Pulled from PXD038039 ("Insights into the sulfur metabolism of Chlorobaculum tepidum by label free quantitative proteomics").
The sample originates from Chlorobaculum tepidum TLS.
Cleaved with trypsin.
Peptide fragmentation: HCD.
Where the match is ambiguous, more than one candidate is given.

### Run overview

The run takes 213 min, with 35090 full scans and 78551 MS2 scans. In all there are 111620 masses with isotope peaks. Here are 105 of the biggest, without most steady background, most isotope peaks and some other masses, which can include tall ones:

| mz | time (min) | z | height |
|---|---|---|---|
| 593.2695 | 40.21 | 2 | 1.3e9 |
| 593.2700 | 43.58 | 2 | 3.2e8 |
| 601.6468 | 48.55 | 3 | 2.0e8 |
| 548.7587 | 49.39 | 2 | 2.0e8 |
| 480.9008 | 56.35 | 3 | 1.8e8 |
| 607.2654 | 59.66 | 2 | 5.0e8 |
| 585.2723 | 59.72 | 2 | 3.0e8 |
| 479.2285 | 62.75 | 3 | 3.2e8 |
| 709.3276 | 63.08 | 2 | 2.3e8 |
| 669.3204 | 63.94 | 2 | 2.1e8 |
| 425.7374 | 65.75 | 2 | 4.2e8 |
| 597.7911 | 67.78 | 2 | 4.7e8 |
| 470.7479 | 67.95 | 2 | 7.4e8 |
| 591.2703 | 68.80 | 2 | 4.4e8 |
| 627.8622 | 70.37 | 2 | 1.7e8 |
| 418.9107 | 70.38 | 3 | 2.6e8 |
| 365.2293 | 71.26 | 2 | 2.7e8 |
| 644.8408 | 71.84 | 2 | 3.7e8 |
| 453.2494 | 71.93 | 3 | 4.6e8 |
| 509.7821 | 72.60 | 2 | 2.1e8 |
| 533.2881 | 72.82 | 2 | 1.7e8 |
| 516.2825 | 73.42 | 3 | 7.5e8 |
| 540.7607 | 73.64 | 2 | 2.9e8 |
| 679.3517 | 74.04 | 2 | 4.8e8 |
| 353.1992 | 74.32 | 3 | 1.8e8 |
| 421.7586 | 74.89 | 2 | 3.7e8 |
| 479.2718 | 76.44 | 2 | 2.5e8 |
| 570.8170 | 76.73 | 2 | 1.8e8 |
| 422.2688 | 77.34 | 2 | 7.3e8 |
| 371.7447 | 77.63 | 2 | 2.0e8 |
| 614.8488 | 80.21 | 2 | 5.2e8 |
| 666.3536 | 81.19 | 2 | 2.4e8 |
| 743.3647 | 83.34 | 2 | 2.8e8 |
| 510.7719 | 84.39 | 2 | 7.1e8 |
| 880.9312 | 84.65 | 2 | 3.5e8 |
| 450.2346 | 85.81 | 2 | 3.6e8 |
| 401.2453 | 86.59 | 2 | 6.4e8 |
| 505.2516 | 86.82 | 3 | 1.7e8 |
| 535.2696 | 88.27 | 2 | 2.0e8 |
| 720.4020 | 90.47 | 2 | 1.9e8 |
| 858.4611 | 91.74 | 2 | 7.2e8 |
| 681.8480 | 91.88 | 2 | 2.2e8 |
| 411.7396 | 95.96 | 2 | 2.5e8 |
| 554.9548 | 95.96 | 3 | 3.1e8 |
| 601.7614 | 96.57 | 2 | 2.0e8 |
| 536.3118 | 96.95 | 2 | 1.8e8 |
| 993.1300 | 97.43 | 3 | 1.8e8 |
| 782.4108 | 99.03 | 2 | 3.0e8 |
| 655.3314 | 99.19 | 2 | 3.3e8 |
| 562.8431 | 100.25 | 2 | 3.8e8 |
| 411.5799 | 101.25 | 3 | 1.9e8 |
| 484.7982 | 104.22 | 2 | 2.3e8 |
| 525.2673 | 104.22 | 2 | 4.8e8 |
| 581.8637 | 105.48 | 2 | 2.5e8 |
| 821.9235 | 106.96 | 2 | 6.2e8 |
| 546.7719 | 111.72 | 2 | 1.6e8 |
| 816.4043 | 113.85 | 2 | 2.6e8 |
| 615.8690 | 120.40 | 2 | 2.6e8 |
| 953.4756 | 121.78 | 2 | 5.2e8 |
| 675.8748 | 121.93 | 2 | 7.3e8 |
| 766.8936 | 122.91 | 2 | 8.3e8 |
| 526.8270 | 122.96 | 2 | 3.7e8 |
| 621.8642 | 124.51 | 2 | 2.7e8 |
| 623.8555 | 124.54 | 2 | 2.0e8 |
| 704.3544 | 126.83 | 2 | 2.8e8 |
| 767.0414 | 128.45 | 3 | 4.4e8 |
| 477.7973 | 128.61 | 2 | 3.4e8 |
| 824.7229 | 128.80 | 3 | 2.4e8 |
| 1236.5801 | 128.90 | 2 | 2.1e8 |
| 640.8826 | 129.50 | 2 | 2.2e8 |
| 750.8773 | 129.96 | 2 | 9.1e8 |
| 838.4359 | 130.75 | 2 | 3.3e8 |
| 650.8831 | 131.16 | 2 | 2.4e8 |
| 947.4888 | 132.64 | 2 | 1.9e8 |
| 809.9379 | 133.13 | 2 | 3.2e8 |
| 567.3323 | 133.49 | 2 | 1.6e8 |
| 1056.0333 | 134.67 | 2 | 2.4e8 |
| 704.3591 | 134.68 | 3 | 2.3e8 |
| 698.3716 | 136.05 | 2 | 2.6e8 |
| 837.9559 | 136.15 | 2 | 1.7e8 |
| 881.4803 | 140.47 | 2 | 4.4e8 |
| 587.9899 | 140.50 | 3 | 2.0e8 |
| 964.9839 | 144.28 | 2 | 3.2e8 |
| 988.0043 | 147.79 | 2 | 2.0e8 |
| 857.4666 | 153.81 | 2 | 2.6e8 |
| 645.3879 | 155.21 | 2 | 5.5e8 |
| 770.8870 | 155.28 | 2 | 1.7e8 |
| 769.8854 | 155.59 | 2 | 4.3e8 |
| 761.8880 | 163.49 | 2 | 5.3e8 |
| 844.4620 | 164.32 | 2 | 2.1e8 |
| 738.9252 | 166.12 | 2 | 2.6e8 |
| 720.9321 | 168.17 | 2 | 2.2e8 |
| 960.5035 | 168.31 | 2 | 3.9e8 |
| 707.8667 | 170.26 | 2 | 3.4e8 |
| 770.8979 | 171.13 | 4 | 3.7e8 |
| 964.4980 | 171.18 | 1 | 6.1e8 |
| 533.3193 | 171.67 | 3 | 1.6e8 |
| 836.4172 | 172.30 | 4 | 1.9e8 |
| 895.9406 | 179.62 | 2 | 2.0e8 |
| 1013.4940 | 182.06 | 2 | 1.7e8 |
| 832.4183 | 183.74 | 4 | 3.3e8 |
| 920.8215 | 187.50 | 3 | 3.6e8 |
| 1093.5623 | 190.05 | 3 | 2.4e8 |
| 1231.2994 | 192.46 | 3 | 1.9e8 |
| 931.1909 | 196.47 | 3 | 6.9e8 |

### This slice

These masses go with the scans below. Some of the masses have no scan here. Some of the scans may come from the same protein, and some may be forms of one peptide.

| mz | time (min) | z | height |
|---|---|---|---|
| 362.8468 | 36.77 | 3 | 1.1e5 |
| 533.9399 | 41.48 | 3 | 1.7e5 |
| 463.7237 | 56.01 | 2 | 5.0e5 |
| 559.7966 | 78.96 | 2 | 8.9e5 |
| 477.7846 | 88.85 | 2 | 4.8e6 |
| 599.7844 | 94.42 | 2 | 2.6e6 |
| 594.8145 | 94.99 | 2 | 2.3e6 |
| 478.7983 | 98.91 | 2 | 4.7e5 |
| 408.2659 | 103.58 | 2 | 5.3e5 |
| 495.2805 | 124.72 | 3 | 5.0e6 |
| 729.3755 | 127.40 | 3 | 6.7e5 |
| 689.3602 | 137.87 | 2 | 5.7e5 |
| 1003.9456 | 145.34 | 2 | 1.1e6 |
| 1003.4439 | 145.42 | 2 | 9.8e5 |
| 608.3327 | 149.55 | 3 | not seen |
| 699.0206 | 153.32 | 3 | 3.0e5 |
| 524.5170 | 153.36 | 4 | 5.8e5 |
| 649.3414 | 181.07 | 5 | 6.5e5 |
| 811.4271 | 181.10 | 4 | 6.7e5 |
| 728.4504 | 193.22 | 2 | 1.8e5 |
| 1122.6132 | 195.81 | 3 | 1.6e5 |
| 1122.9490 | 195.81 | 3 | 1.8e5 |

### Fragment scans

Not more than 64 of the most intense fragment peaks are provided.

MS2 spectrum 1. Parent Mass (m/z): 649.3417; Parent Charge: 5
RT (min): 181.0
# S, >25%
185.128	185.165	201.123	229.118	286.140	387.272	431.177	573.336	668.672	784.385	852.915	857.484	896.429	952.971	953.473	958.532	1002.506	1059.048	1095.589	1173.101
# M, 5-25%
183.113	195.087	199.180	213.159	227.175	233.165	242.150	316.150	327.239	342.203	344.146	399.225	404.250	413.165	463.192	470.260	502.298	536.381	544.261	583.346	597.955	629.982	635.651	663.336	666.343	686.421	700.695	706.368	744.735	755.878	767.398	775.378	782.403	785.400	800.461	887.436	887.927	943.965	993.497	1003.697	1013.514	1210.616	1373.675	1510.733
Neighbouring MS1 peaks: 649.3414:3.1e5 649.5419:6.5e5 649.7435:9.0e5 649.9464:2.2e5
Peak assignments: internal LS = 201.123, internal ID = 229.118, y16++ = 896.429, y18++ = 1002.506, y17++ 13C = 953.473, y3+ = 387.272, internal GID = 286.140, y19++ = 1059.048, y9+ = 958.532, y8+ = 857.484, y15++ = 852.915, internal DLSD = 431.177, y18+++ = 668.672, b2+ = 185.128, y17++ = 952.971, y14++ = 784.385, y10+ = 1095.589, internal IV-CO = 185.165, y21++ = 1173.101, y5+ = 573.336, b8+ = 785.400, internal IDL = 342.203, y4+ = 502.298, b3+ = 242.150, b5+ = 470.260, internal LS-H2O = 183.113, internal DID = 344.146, internal II-CO = 199.180, y19+++ = 706.368, y12+ = 1373.675, internal IV = 213.159, internal LGID = 399.225, b10+ = 1013.514, y17-H2O++ = 943.965, y14-H2O++ = 775.378, internal II = 227.175, y6+ = 686.421, b6+ = 583.346, y16+++ = 597.955, y17+++ = 635.651, y21+++ = 782.403, y18-H2O++ = 993.497, internal HG = 195.087, y11+ = 1210.616, y13+ = 1510.733, y13++ = 755.878, internal DLS = 316.150, y7+ = 800.461, b8-H2O+ = 767.398
First choice: ALGIDLSDIDIIVLSHGHYDHTGNLADVLR, probability 0.99
Protein: Metallo-beta-lactamase domain-containing protein (CT0187, Q8KFY3)

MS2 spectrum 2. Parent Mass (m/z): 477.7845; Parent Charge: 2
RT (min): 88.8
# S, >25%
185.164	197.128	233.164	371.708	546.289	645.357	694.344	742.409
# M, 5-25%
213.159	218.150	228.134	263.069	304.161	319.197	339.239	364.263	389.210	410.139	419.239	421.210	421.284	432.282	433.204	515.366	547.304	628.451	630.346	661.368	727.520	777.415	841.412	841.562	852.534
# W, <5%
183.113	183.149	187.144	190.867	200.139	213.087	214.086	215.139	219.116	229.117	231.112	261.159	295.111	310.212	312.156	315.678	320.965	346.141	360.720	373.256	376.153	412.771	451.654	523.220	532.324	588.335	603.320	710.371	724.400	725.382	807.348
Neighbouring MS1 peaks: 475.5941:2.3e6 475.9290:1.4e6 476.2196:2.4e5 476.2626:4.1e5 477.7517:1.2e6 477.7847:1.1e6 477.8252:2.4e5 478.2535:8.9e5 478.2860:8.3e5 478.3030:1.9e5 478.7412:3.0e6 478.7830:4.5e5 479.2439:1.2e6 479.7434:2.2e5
Peak assignments: y6+ = 742.409, y4+ = 546.289, a2+ = 185.164, y5+ = 645.357, y6++ = 371.708, internal PV = 197.128, y2+ = 304.161, y3+ = 433.204, b2+ = 213.159, y6-NH3+ = 725.382, b3+ = 310.212, y6-H2O+ = 724.400
First choice: VIPVIEER, probability 0.99
Protein: tRNA(Ile)-lysidine synthase (tilS, Q8KC15)
Likely interfering peptide: LFM(+15.99)DITAK, charge 2, m/z 477.75; its peaks: y2+ = 218.150, b2+ = 261.159, y3+ = 319.197, y4+ = 432.282, b4+ = 523.220, y5+ = 547.304, y6+ = 694.344, y7+ = 841.412

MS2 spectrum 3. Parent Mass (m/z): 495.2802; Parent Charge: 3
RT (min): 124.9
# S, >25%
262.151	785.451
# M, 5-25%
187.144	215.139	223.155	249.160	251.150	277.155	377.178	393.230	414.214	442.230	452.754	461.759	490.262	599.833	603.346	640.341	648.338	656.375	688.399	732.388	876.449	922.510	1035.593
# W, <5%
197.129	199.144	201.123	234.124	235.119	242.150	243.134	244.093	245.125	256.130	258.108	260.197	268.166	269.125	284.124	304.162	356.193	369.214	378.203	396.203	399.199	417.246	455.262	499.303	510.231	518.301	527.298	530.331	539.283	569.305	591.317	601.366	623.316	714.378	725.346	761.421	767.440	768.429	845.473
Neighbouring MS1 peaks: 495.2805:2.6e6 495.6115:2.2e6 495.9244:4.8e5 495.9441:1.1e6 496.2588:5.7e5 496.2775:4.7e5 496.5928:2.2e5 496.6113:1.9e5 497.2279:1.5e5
Peak assignments: y7+ = 785.451, y8+ = 922.510, y8++ = 461.759, internal YLH = 414.214, y6+ = 688.399, internal TL-CO = 187.144, internal LH = 251.150, internal LY-CO = 249.160, y8-H2O++ = 452.754, internal LY = 277.155, y10++ = 599.833, y11++ = 656.375, y7++ = 393.230, internal TL = 215.139, internal LH-CO = 223.155, y9+ = 1035.593, internal TL-H2O = 197.129, b3-H2O+ = 268.166, internal HP = 235.119, y5+ = 601.366, internal LYLH = 527.298, internal PSAL = 369.214, y3+ = 417.246, y7-NH3+ = 768.429, y4+ = 530.331, y7-H2O+ = 767.440, internal IE = 243.134, internal TLY = 378.203, y9++ = 518.301, internal PSA = 256.130, y10-NH3++ = 591.317, y2+ = 304.162
First choice: ATLYLHPSALIER, probability 0.99
Protein: Metallo-beta-lactamase domain-containing protein (CT0187, Q8KFY3)

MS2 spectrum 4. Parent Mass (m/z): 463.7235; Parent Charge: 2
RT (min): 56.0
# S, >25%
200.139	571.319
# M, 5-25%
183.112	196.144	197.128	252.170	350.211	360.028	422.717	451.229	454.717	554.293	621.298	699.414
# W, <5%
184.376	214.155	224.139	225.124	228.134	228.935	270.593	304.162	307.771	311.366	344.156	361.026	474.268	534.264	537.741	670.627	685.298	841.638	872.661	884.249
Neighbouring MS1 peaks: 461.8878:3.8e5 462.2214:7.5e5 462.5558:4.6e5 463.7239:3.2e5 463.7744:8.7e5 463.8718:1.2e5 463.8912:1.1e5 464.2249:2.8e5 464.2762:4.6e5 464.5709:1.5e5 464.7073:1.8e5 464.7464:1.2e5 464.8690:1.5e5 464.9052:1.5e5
Peak assignments: y5-CH4SO+ = 621.298, y3+ = 451.229, prec-H2O++ = 454.717, a2+ = 214.155, b2-H2O+ = 224.139, y5+ = 685.298, y2+ = 304.162, y4-CH4SO+ = 534.264, b2-NH3+ = 225.124
First choice: QLSM(+15.99)FER, probability 0.90
Protein: tRNA(Ile)-lysidine synthase (tilS, Q8KC15)

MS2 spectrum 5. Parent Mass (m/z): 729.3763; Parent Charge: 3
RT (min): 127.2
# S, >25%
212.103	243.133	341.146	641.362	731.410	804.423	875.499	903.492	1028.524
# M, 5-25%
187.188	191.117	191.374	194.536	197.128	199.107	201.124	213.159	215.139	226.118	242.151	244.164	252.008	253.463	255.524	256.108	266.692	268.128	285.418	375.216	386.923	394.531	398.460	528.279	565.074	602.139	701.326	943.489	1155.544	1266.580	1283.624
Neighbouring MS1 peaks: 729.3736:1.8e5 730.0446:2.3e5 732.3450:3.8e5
Peak assignments: b7+ = 903.492, a7+ = 875.499, y6+ = 731.410, b6+ = 804.423, b5+ = 641.362, internal PNE = 341.146, b4+ = 528.279, y11+ = 1283.624, y8+ = 943.489, b3-H2O++ = 191.117, y2+ = 244.164
First choice: RLEEIYVPNEPDPYNLPK, probability 0.90
Protein: UvrABC system protein C (uvrC, Q8KBI0)

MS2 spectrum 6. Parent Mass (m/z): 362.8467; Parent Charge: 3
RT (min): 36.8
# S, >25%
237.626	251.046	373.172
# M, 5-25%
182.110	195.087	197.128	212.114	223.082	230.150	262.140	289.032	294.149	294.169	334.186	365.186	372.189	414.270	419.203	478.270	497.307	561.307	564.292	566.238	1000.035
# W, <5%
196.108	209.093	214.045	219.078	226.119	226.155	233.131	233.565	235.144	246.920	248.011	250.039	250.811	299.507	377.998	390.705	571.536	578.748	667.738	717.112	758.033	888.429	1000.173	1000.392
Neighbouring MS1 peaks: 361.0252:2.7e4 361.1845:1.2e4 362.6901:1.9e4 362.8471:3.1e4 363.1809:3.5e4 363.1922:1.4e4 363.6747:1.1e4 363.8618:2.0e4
Peak assignments: -
First choice: no peptide assigned

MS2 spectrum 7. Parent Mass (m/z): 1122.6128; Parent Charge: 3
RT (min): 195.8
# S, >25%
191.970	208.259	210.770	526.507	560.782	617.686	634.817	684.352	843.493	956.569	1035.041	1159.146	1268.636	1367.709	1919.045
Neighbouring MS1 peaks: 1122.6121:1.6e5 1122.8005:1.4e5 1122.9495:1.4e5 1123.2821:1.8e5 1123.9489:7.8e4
Peak assignments: b12++ = 634.817, b13+ = 1367.709, b13++ = 684.352, y8+ = 956.569, y7+ = 843.493, b12+ = 1268.636
First choice: TAVM(+15.99)VSHIADLNVIITSSEVEALILENNLIK, probability 0.60; else another sequence or form, probability 0.40
Protein: UvrABC system protein C (uvrC, Q8KBI0), if the peptide is right

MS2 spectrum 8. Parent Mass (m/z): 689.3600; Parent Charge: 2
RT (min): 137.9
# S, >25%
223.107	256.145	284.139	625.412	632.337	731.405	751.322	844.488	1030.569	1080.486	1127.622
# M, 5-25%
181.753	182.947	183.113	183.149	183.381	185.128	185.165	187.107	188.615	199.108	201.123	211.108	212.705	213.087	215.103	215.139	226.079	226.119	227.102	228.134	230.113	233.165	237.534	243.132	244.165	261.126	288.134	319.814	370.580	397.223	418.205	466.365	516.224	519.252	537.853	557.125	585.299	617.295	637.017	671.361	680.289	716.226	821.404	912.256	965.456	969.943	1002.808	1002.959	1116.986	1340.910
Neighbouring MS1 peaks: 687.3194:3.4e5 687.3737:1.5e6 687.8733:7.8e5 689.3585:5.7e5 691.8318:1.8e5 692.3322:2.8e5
Peak assignments: y7+ = 844.488, y6+ = 731.405, y8+ = 1030.569, a2+ = 223.107, y9+ = 1127.622, y5+ = 632.337, y4+ = 519.252, internal PWL = 397.223, y3+ = 418.205, b4-H2O+ = 516.224
First choice: SYPWLVITNER, probability 0.99
Protein: UvrABC system protein C (uvrC, Q8KBI0)

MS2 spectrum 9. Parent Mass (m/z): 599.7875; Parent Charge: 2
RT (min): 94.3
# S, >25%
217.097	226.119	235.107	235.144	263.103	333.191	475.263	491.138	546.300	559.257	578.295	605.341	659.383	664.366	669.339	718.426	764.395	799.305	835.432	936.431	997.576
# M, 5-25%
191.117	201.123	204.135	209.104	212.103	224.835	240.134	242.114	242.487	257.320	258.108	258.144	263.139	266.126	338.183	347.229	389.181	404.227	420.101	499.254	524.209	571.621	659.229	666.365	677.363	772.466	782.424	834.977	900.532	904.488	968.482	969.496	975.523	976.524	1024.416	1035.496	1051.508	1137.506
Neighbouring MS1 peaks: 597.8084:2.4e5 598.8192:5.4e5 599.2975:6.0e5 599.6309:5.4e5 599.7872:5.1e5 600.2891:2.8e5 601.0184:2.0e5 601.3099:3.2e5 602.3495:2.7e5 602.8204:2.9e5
Peak assignments: y7+ = 764.395, y2+ = 333.191, b2+ = 263.103, y5+ = 578.295, y8+ = 835.432, a2+ = 235.107, y6+ = 677.363, y3+ = 404.227, y10+ = 1051.508
First choice: FDTASVSSAWK, probability 0.90
Protein: tRNA(Ile)-lysidine synthase (tilS, Q8KC15)
Likely interfering peptide: HAGEEM(+15.99)QPGALLAAAGTR, charge 3, m/z 599.30; its peaks: b2+ = 209.104, b3+ = 266.126, y5+ = 475.263, b5+ = 524.209, y6+ = 546.300, y7+ = 659.383, y8+ = 772.466, b7+ = 799.305, y10+ = 900.532, y11+ = 997.576, b10+ = 1024.416, b11+ = 1137.506

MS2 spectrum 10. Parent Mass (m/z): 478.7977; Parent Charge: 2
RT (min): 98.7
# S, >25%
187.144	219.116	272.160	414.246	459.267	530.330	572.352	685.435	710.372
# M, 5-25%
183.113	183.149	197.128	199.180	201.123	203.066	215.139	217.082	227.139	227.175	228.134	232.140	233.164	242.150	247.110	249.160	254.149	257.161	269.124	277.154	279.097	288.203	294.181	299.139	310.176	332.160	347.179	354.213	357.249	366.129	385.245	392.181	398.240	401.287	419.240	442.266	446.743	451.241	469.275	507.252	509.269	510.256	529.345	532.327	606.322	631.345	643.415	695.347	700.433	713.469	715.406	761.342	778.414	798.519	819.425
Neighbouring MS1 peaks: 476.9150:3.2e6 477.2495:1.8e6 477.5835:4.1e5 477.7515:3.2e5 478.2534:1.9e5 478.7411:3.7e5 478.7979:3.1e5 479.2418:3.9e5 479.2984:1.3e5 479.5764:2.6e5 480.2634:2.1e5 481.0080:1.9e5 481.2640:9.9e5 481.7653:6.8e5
Peak assignments: y5+ = 572.352, y4+ = 459.267, y6+ = 685.435, b3+ = 272.160, internal LGQV = 398.240, y7+ = 798.519, a4+ = 357.249, b4+ = 385.245, b3-H2O+ = 254.149, y2-NH3+ = 257.161
First choice: SALILGQVR, probability 0.99
Protein: Crossover junction endodeoxyribonuclease RuvC (ruvC, Q8KBW8)

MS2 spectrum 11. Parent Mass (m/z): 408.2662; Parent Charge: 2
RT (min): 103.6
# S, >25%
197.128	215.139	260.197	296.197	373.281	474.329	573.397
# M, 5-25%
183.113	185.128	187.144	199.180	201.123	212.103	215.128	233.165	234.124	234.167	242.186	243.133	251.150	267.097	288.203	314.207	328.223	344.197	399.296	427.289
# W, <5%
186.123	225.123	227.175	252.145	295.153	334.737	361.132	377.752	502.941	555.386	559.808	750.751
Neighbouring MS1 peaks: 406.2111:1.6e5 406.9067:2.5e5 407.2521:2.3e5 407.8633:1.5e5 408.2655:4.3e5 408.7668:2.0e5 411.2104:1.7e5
Peak assignments: a2+ = 215.139, y2+ = 260.197, y4+ = 474.329, y5+ = 573.397, y3+ = 373.281, internal VT = 201.123, internal LL-CO = 199.180, a3+ = 314.207, internal VT-H2O = 183.113, y2-H2O+ = 242.186, internal TLL = 328.223, b2+ = 243.133, internal IVTL = 427.289, b2-H2O+ = 225.123, internal LL = 227.175, y5-H2O+ = 555.386, y6-H2O++ = 334.737
First choice: EIVTLLK, probability 0.99
Protein: UvrABC system protein C (uvrC, Q8KBI0)

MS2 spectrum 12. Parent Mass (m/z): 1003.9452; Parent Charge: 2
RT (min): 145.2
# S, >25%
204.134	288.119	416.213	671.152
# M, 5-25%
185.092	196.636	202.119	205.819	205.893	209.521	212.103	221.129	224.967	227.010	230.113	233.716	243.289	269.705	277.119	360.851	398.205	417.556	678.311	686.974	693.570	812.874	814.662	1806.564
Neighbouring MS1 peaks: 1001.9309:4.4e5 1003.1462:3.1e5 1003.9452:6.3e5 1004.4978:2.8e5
Peak assignments: y4+ = 416.213, y2+ = 204.134, y4-H2O+ = 398.205, b2-H2O+ = 212.103, y6+ = 678.311, b2+ = 230.113, internal FE = 277.119, a2+ = 202.119
First choice: QTTFEDTGGPFFFDPDGK isolated at M+1, probability 0.60; else another sequence or form, probability 0.40
Protein: Metallo-beta-lactamase domain-containing protein (CT0187, Q8KFY3), if the peptide is right

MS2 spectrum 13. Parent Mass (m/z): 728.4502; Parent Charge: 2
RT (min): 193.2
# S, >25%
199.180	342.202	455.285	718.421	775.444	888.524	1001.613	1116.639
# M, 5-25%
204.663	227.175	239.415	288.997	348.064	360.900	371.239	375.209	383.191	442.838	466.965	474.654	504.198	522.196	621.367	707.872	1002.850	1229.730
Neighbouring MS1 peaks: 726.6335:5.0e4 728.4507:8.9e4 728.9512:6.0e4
Peak assignments: y7+ = 775.444, a2+ = 199.180, y10+ = 1116.639, y9+ = 1001.613, y8+ = 888.524, internal ILD = 342.202, y6+ = 718.421, b4+ = 455.285, y11+ = 1229.730, b2+ = 227.175, y3+ = 371.239
First choice: LILDLIGSIFPVR, probability 0.99
Protein: UvrABC system protein C (uvrC, Q8KBI0)

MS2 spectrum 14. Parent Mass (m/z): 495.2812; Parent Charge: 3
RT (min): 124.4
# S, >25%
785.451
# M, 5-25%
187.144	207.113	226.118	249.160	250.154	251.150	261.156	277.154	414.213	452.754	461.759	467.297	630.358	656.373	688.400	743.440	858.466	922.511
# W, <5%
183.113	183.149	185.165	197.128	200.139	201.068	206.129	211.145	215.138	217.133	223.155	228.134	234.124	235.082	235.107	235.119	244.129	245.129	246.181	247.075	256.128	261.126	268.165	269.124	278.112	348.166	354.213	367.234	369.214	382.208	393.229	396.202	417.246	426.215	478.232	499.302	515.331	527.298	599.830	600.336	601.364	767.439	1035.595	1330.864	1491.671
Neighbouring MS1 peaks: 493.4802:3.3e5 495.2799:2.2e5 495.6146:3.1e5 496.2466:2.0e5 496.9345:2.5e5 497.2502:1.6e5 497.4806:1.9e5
The same precursor as scan 3. The peaks in common include that scan's y6+, y7+, y7++, y8+, y8++, y9+, y10++ and y11++.
Peak assignments: y7+ = 785.451, y8++ = 461.759, internal YLH = 414.213, y8+ = 922.511, internal TL-CO = 187.144, y8-H2O++ = 452.754, internal LH = 251.150, y6+ = 688.400, internal LY-CO = 249.160, internal LY = 277.154, y11++ = 656.373, internal TL-H2O = 197.128, b3-H2O+ = 268.165, y10++ 13C = 600.336, internal HP = 235.119, y9+ = 1035.595, y10++ = 599.830, internal LH-CO = 223.155, y5+ = 601.364, internal TL = 215.138, y7++ = 393.229, y3+ = 417.246, internal PSAL = 369.214, y7-H2O+ = 767.439, internal LYLH = 527.298, internal PSA = 256.128
First choice: ATLYLHPSALIER, probability 0.99
Protein: Metallo-beta-lactamase domain-containing protein (CT0187, Q8KFY3)
Likely interfering peptide: MDIDNLLR, charge 2, m/z 495.26; its peaks: b2+ = 247.075, y4+ = 515.331, y5+ = 630.358, y6+ = 743.440, y7+ = 858.466

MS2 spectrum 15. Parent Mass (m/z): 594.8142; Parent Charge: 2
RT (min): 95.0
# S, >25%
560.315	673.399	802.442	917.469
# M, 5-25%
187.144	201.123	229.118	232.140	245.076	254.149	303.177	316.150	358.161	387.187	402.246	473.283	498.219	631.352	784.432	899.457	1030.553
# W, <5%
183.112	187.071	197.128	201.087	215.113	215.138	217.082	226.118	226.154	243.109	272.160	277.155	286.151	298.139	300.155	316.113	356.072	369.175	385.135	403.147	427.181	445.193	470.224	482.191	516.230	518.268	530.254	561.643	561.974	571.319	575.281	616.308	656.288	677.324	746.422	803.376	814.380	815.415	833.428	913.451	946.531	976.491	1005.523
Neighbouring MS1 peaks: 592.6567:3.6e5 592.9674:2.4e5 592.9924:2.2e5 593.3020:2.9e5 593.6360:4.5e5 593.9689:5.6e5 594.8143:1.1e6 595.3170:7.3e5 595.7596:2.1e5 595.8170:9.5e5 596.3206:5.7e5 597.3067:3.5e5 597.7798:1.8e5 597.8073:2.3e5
Peak assignments: y9+ = 917.469, y6+ = 560.315, y7+ = 673.399, y8+ = 802.442, y5+ = 473.283, internal IDE = 358.161, y3+ = 303.177, y4+ = 402.246, b3-H2O+ = 254.149, internal DE = 245.076, y10+ = 1030.553, internal ID = 229.118, y2+ = 232.140, internal SI = 201.123, b4+ = 387.187, b5-H2O+ = 498.219, y9-H2O+ = 899.457, y8-H2O+ = 784.432, internal SID = 316.150, internal SIDE = 445.193, b5+ = 516.230, internal SI-H2O = 183.112, internal SID-H2O = 298.139, internal DE-CO = 217.082, b3+ = 272.160, y3-NH3+ = 286.151, b4-H2O+ = 369.175, y2-NH3+ = 215.113
First choice: ASIDELSAVAGR, probability 0.99
Protein: UvrABC system protein C (uvrC, Q8KBI0)
Likely interfering peptide: YIVHFPEER, charge 2, m/z 595.30; its peaks: b2+ = 277.155, y4+ = 530.254, y5+ = 677.324, y6+ = 814.380, y7+ = 913.451

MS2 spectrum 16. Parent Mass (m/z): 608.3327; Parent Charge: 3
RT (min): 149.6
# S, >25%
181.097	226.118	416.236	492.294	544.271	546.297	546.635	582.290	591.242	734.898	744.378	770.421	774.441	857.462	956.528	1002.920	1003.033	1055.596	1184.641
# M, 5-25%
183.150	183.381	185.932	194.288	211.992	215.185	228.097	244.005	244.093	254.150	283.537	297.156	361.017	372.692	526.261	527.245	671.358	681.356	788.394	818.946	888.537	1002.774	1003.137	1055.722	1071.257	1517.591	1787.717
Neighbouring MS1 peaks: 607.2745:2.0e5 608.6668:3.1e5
Peak assignments: y7+ = 857.462, y6+ = 744.378, y10+ = 1184.641, y16+++ 13C = 546.635, y9+ = 1055.596, y8+ = 956.528, y16+++ = 546.297, y4+ = 492.294, y14++ = 734.898, y15++ = 770.421, internal PAG = 226.118, y6++ = 372.692, y16++ = 818.946, internal PAGA = 297.156
First choice: SVPAGAGVEVVLHDGFLR, probability 0.99
Protein: tRNA(Ile)-lysidine synthase (tilS, Q8KC15)

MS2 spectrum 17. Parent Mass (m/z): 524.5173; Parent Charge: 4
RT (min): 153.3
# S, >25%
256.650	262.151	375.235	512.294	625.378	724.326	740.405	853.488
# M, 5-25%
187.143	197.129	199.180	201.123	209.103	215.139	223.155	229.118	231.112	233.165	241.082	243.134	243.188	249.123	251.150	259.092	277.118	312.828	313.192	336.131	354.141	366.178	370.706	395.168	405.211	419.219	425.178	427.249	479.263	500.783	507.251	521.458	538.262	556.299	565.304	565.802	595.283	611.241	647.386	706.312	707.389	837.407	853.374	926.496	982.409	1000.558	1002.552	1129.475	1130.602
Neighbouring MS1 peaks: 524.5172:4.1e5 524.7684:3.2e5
Peak assignments: y6+ = 740.405, b7+ = 724.326, y5+ = 625.378, y4+ = 512.294, y3+ = 375.235, y7+ = 853.488, y4++ = 256.650, y2+ = 262.151, y6++ = 370.706, y9-H2O++ = 556.299, y7++ = 427.249, internal SEH = 354.141, internal EF-CO = 249.123, y8+ = 1000.558, internal SEHA = 425.178, b8+ = 837.407, y8++ = 500.783, y5++ = 313.192, internal LH = 251.150, b2+ = 201.123, internal EF = 277.118, internal EL = 243.134, b6+ = 595.283, internal EHAG = 395.168, internal IDLH = 479.263, internal EE-H2O = 241.082, internal DLH = 366.178, b7-H2O+ = 706.312, y9++ 13C = 565.802, internal EE = 259.092, y9++ = 565.304, internal HA = 209.103, internal ID = 229.118, b5+ = 538.262, internal EL-CO = 215.139, internal LH-CO = 223.155, internal SEH-H2O = 336.131
First choice: ISEHAGELEEFIDLHISR, probability 0.99
Protein: tRNA(Ile)-lysidine synthase (tilS, Q8KC15)

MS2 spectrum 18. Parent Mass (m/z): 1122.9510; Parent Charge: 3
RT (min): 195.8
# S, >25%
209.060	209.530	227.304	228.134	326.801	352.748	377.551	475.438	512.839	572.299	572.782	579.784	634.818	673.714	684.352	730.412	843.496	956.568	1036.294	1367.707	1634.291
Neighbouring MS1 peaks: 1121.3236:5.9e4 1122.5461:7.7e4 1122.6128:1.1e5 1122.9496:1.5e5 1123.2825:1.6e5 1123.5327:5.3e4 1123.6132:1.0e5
Peak assignments: b12++ = 634.818, b13++ = 684.352, y8+ = 956.568, y6+ = 730.412, b13+ = 1367.707, y7+ = 843.496
First choice: TAVM(+15.99)VSHIADLNVIITSSEVEALILENNLIK isolated at M+1, probability 0.60; else another sequence or form, probability 0.40
Protein: UvrABC system protein C (uvrC, Q8KBI0), if the peptide is right

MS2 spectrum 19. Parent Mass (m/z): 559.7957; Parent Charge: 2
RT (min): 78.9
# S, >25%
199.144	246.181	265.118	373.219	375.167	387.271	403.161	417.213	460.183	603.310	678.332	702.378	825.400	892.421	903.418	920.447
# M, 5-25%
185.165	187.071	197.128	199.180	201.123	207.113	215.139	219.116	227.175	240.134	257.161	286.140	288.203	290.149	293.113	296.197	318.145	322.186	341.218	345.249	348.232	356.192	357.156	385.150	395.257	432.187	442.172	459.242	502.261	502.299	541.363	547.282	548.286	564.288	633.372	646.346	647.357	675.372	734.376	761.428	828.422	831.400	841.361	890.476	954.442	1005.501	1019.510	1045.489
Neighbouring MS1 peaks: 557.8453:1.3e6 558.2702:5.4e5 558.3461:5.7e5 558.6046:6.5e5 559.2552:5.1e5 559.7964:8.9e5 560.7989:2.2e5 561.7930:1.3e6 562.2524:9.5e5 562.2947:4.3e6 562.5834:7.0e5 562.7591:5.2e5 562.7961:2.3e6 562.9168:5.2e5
Peak assignments: y7+ = 920.447, y5+ = 603.310, y6+ = 702.378, y3+ = 373.219, b2+ = 199.144, b3+ = 417.213, y7-NH3+ = 903.418, y3-NH3+ = 356.192, y8+ = 1019.510, y4+ = 502.261
First choice: VVW(+31.99)VTEPTR, probability 0.90
Protein: Metallo-beta-lactamase domain-containing protein (CT0187, Q8KFY3)

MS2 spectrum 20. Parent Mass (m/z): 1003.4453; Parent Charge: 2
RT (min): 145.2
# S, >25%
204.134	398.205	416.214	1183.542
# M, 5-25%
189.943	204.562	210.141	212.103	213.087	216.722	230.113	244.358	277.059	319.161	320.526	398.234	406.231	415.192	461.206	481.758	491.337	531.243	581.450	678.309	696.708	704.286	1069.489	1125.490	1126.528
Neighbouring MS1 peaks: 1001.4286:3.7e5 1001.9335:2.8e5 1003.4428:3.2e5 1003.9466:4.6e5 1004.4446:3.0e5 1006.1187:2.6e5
Peak assignments: y4+ = 416.214, y2+ = 204.134, y4-H2O+ = 398.205, y11+ = 1183.542, y6+ = 678.309, y5+ = 531.243, y3+ = 319.161, y10+ = 1126.528, y9+ = 1069.489, b2-H2O+ = 212.103, b6-H2O+ = 704.286, b2+ = 230.113, b2-NH3+ = 213.087, b4-NH3+ = 461.206
First choice: QTTFEDTGGPFFFDPDGK, probability 0.99
Protein: Metallo-beta-lactamase domain-containing protein (CT0187, Q8KFY3)

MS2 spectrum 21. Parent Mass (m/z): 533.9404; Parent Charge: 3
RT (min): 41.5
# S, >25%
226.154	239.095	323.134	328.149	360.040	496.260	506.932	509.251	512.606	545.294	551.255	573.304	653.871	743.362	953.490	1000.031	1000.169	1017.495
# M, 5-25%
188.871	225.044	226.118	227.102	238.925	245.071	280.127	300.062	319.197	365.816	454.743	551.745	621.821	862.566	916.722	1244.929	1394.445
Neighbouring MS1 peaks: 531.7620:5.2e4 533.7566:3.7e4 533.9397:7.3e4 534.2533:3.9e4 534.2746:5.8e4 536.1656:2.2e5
Peak assignments: y5+ = 545.294, y9+ = 1017.495, y9-CH4SO+ = 953.490, prec-CH4SO+++ = 512.606, y7-CH4SO+ = 743.362, y9++ = 509.251, y10++ = 573.304, internal PET = 328.149, b8++ = 454.743, y11++ = 621.821, y3+ = 319.197
First choice: NDKPKPIDM(+15.99)PETAK, probability 0.90
Protein: Metallo-beta-lactamase domain-containing protein (CT0187, Q8KFY3)

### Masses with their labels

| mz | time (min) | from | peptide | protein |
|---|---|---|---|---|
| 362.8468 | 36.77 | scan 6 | unknown | - |
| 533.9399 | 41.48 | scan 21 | NDKPKPIDM(+15.99)PETAK | Metallo-beta-lactamase domain-containing protein (Q8KFY3) |
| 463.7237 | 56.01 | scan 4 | QLSM(+15.99)FER | tilS |
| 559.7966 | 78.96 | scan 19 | VVW(+31.99)VTEPTR | Metallo-beta-lactamase domain-containing protein (Q8KFY3) |
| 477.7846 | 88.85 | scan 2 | VIPVIEER | tilS |
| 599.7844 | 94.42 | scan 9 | FDTASVSSAWK | tilS |
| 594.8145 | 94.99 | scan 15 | ASIDELSAVAGR | uvrC |
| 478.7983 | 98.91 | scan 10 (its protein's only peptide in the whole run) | SALILGQVR | ruvC (rests on one peptide) |
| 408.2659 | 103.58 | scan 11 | EIVTLLK | uvrC |
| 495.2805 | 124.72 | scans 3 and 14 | ATLYLHPSALIER | Metallo-beta-lactamase domain-containing protein (Q8KFY3) |
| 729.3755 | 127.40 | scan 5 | RLEEIYVPNEPDPYNLPK | uvrC |
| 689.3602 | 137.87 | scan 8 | SYPWLVITNER | uvrC |
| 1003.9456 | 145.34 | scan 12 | QTTFEDTGGPFFFDPDGK isolated at M+1 (uncertain) | Metallo-beta-lactamase domain-containing protein (Q8KFY3), if the peptide is right |
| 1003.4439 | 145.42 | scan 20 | QTTFEDTGGPFFFDPDGK | Metallo-beta-lactamase domain-containing protein (Q8KFY3) |
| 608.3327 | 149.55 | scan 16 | SVPAGAGVEVVLHDGFLR | tilS |
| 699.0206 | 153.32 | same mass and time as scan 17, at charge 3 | ISEHAGELEEFIDLHISR | tilS |
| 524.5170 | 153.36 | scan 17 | ISEHAGELEEFIDLHISR | tilS |
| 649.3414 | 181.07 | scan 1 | ALGIDLSDIDIIVLSHGHYDHTGNLADVLR | Metallo-beta-lactamase domain-containing protein (Q8KFY3) |
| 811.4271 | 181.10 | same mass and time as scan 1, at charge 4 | ALGIDLSDIDIIVLSHGHYDHTGNLADVLR | Metallo-beta-lactamase domain-containing protein (Q8KFY3) |
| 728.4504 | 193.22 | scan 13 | LILDLIGSIFPVR | uvrC |
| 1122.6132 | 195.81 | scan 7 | TAVM(+15.99)VSHIADLNVIITSSEVEALILENNLIK (uncertain) | uvrC, if the peptide is right |
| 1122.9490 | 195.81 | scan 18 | TAVM(+15.99)VSHIADLNVIITSSEVEALILENNLIK isolated at M+1 (uncertain) | uvrC, if the peptide is right |

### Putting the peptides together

- Scans 1, 3, 14, 19, 20 and 21: 5 peptides of Metallo-beta-lactamase domain-containing protein (CT0187, Q8KFY3). These scans cover residues 48-77, 82-94, 99-112, 123-131 and 145-162 of its 276 residues. Scan 12 may belong here too.
- Scans 2, 4, 9, 16 and 17: 5 peptides of tRNA(Ile)-lysidine synthase (tilS, Q8KC15). These scans cover residues 89-99, 205-212, 224-241, 263-269 and 303-320 of its 331 residues.
- Scans 5, 8, 11, 13 and 15: 5 peptides of UvrABC system protein C (uvrC, Q8KBI0). These scans cover residues 111-121, 150-162, 208-214, 519-536 and 599-610 of its 626 residues. Scans 7 and 18 may belong here too.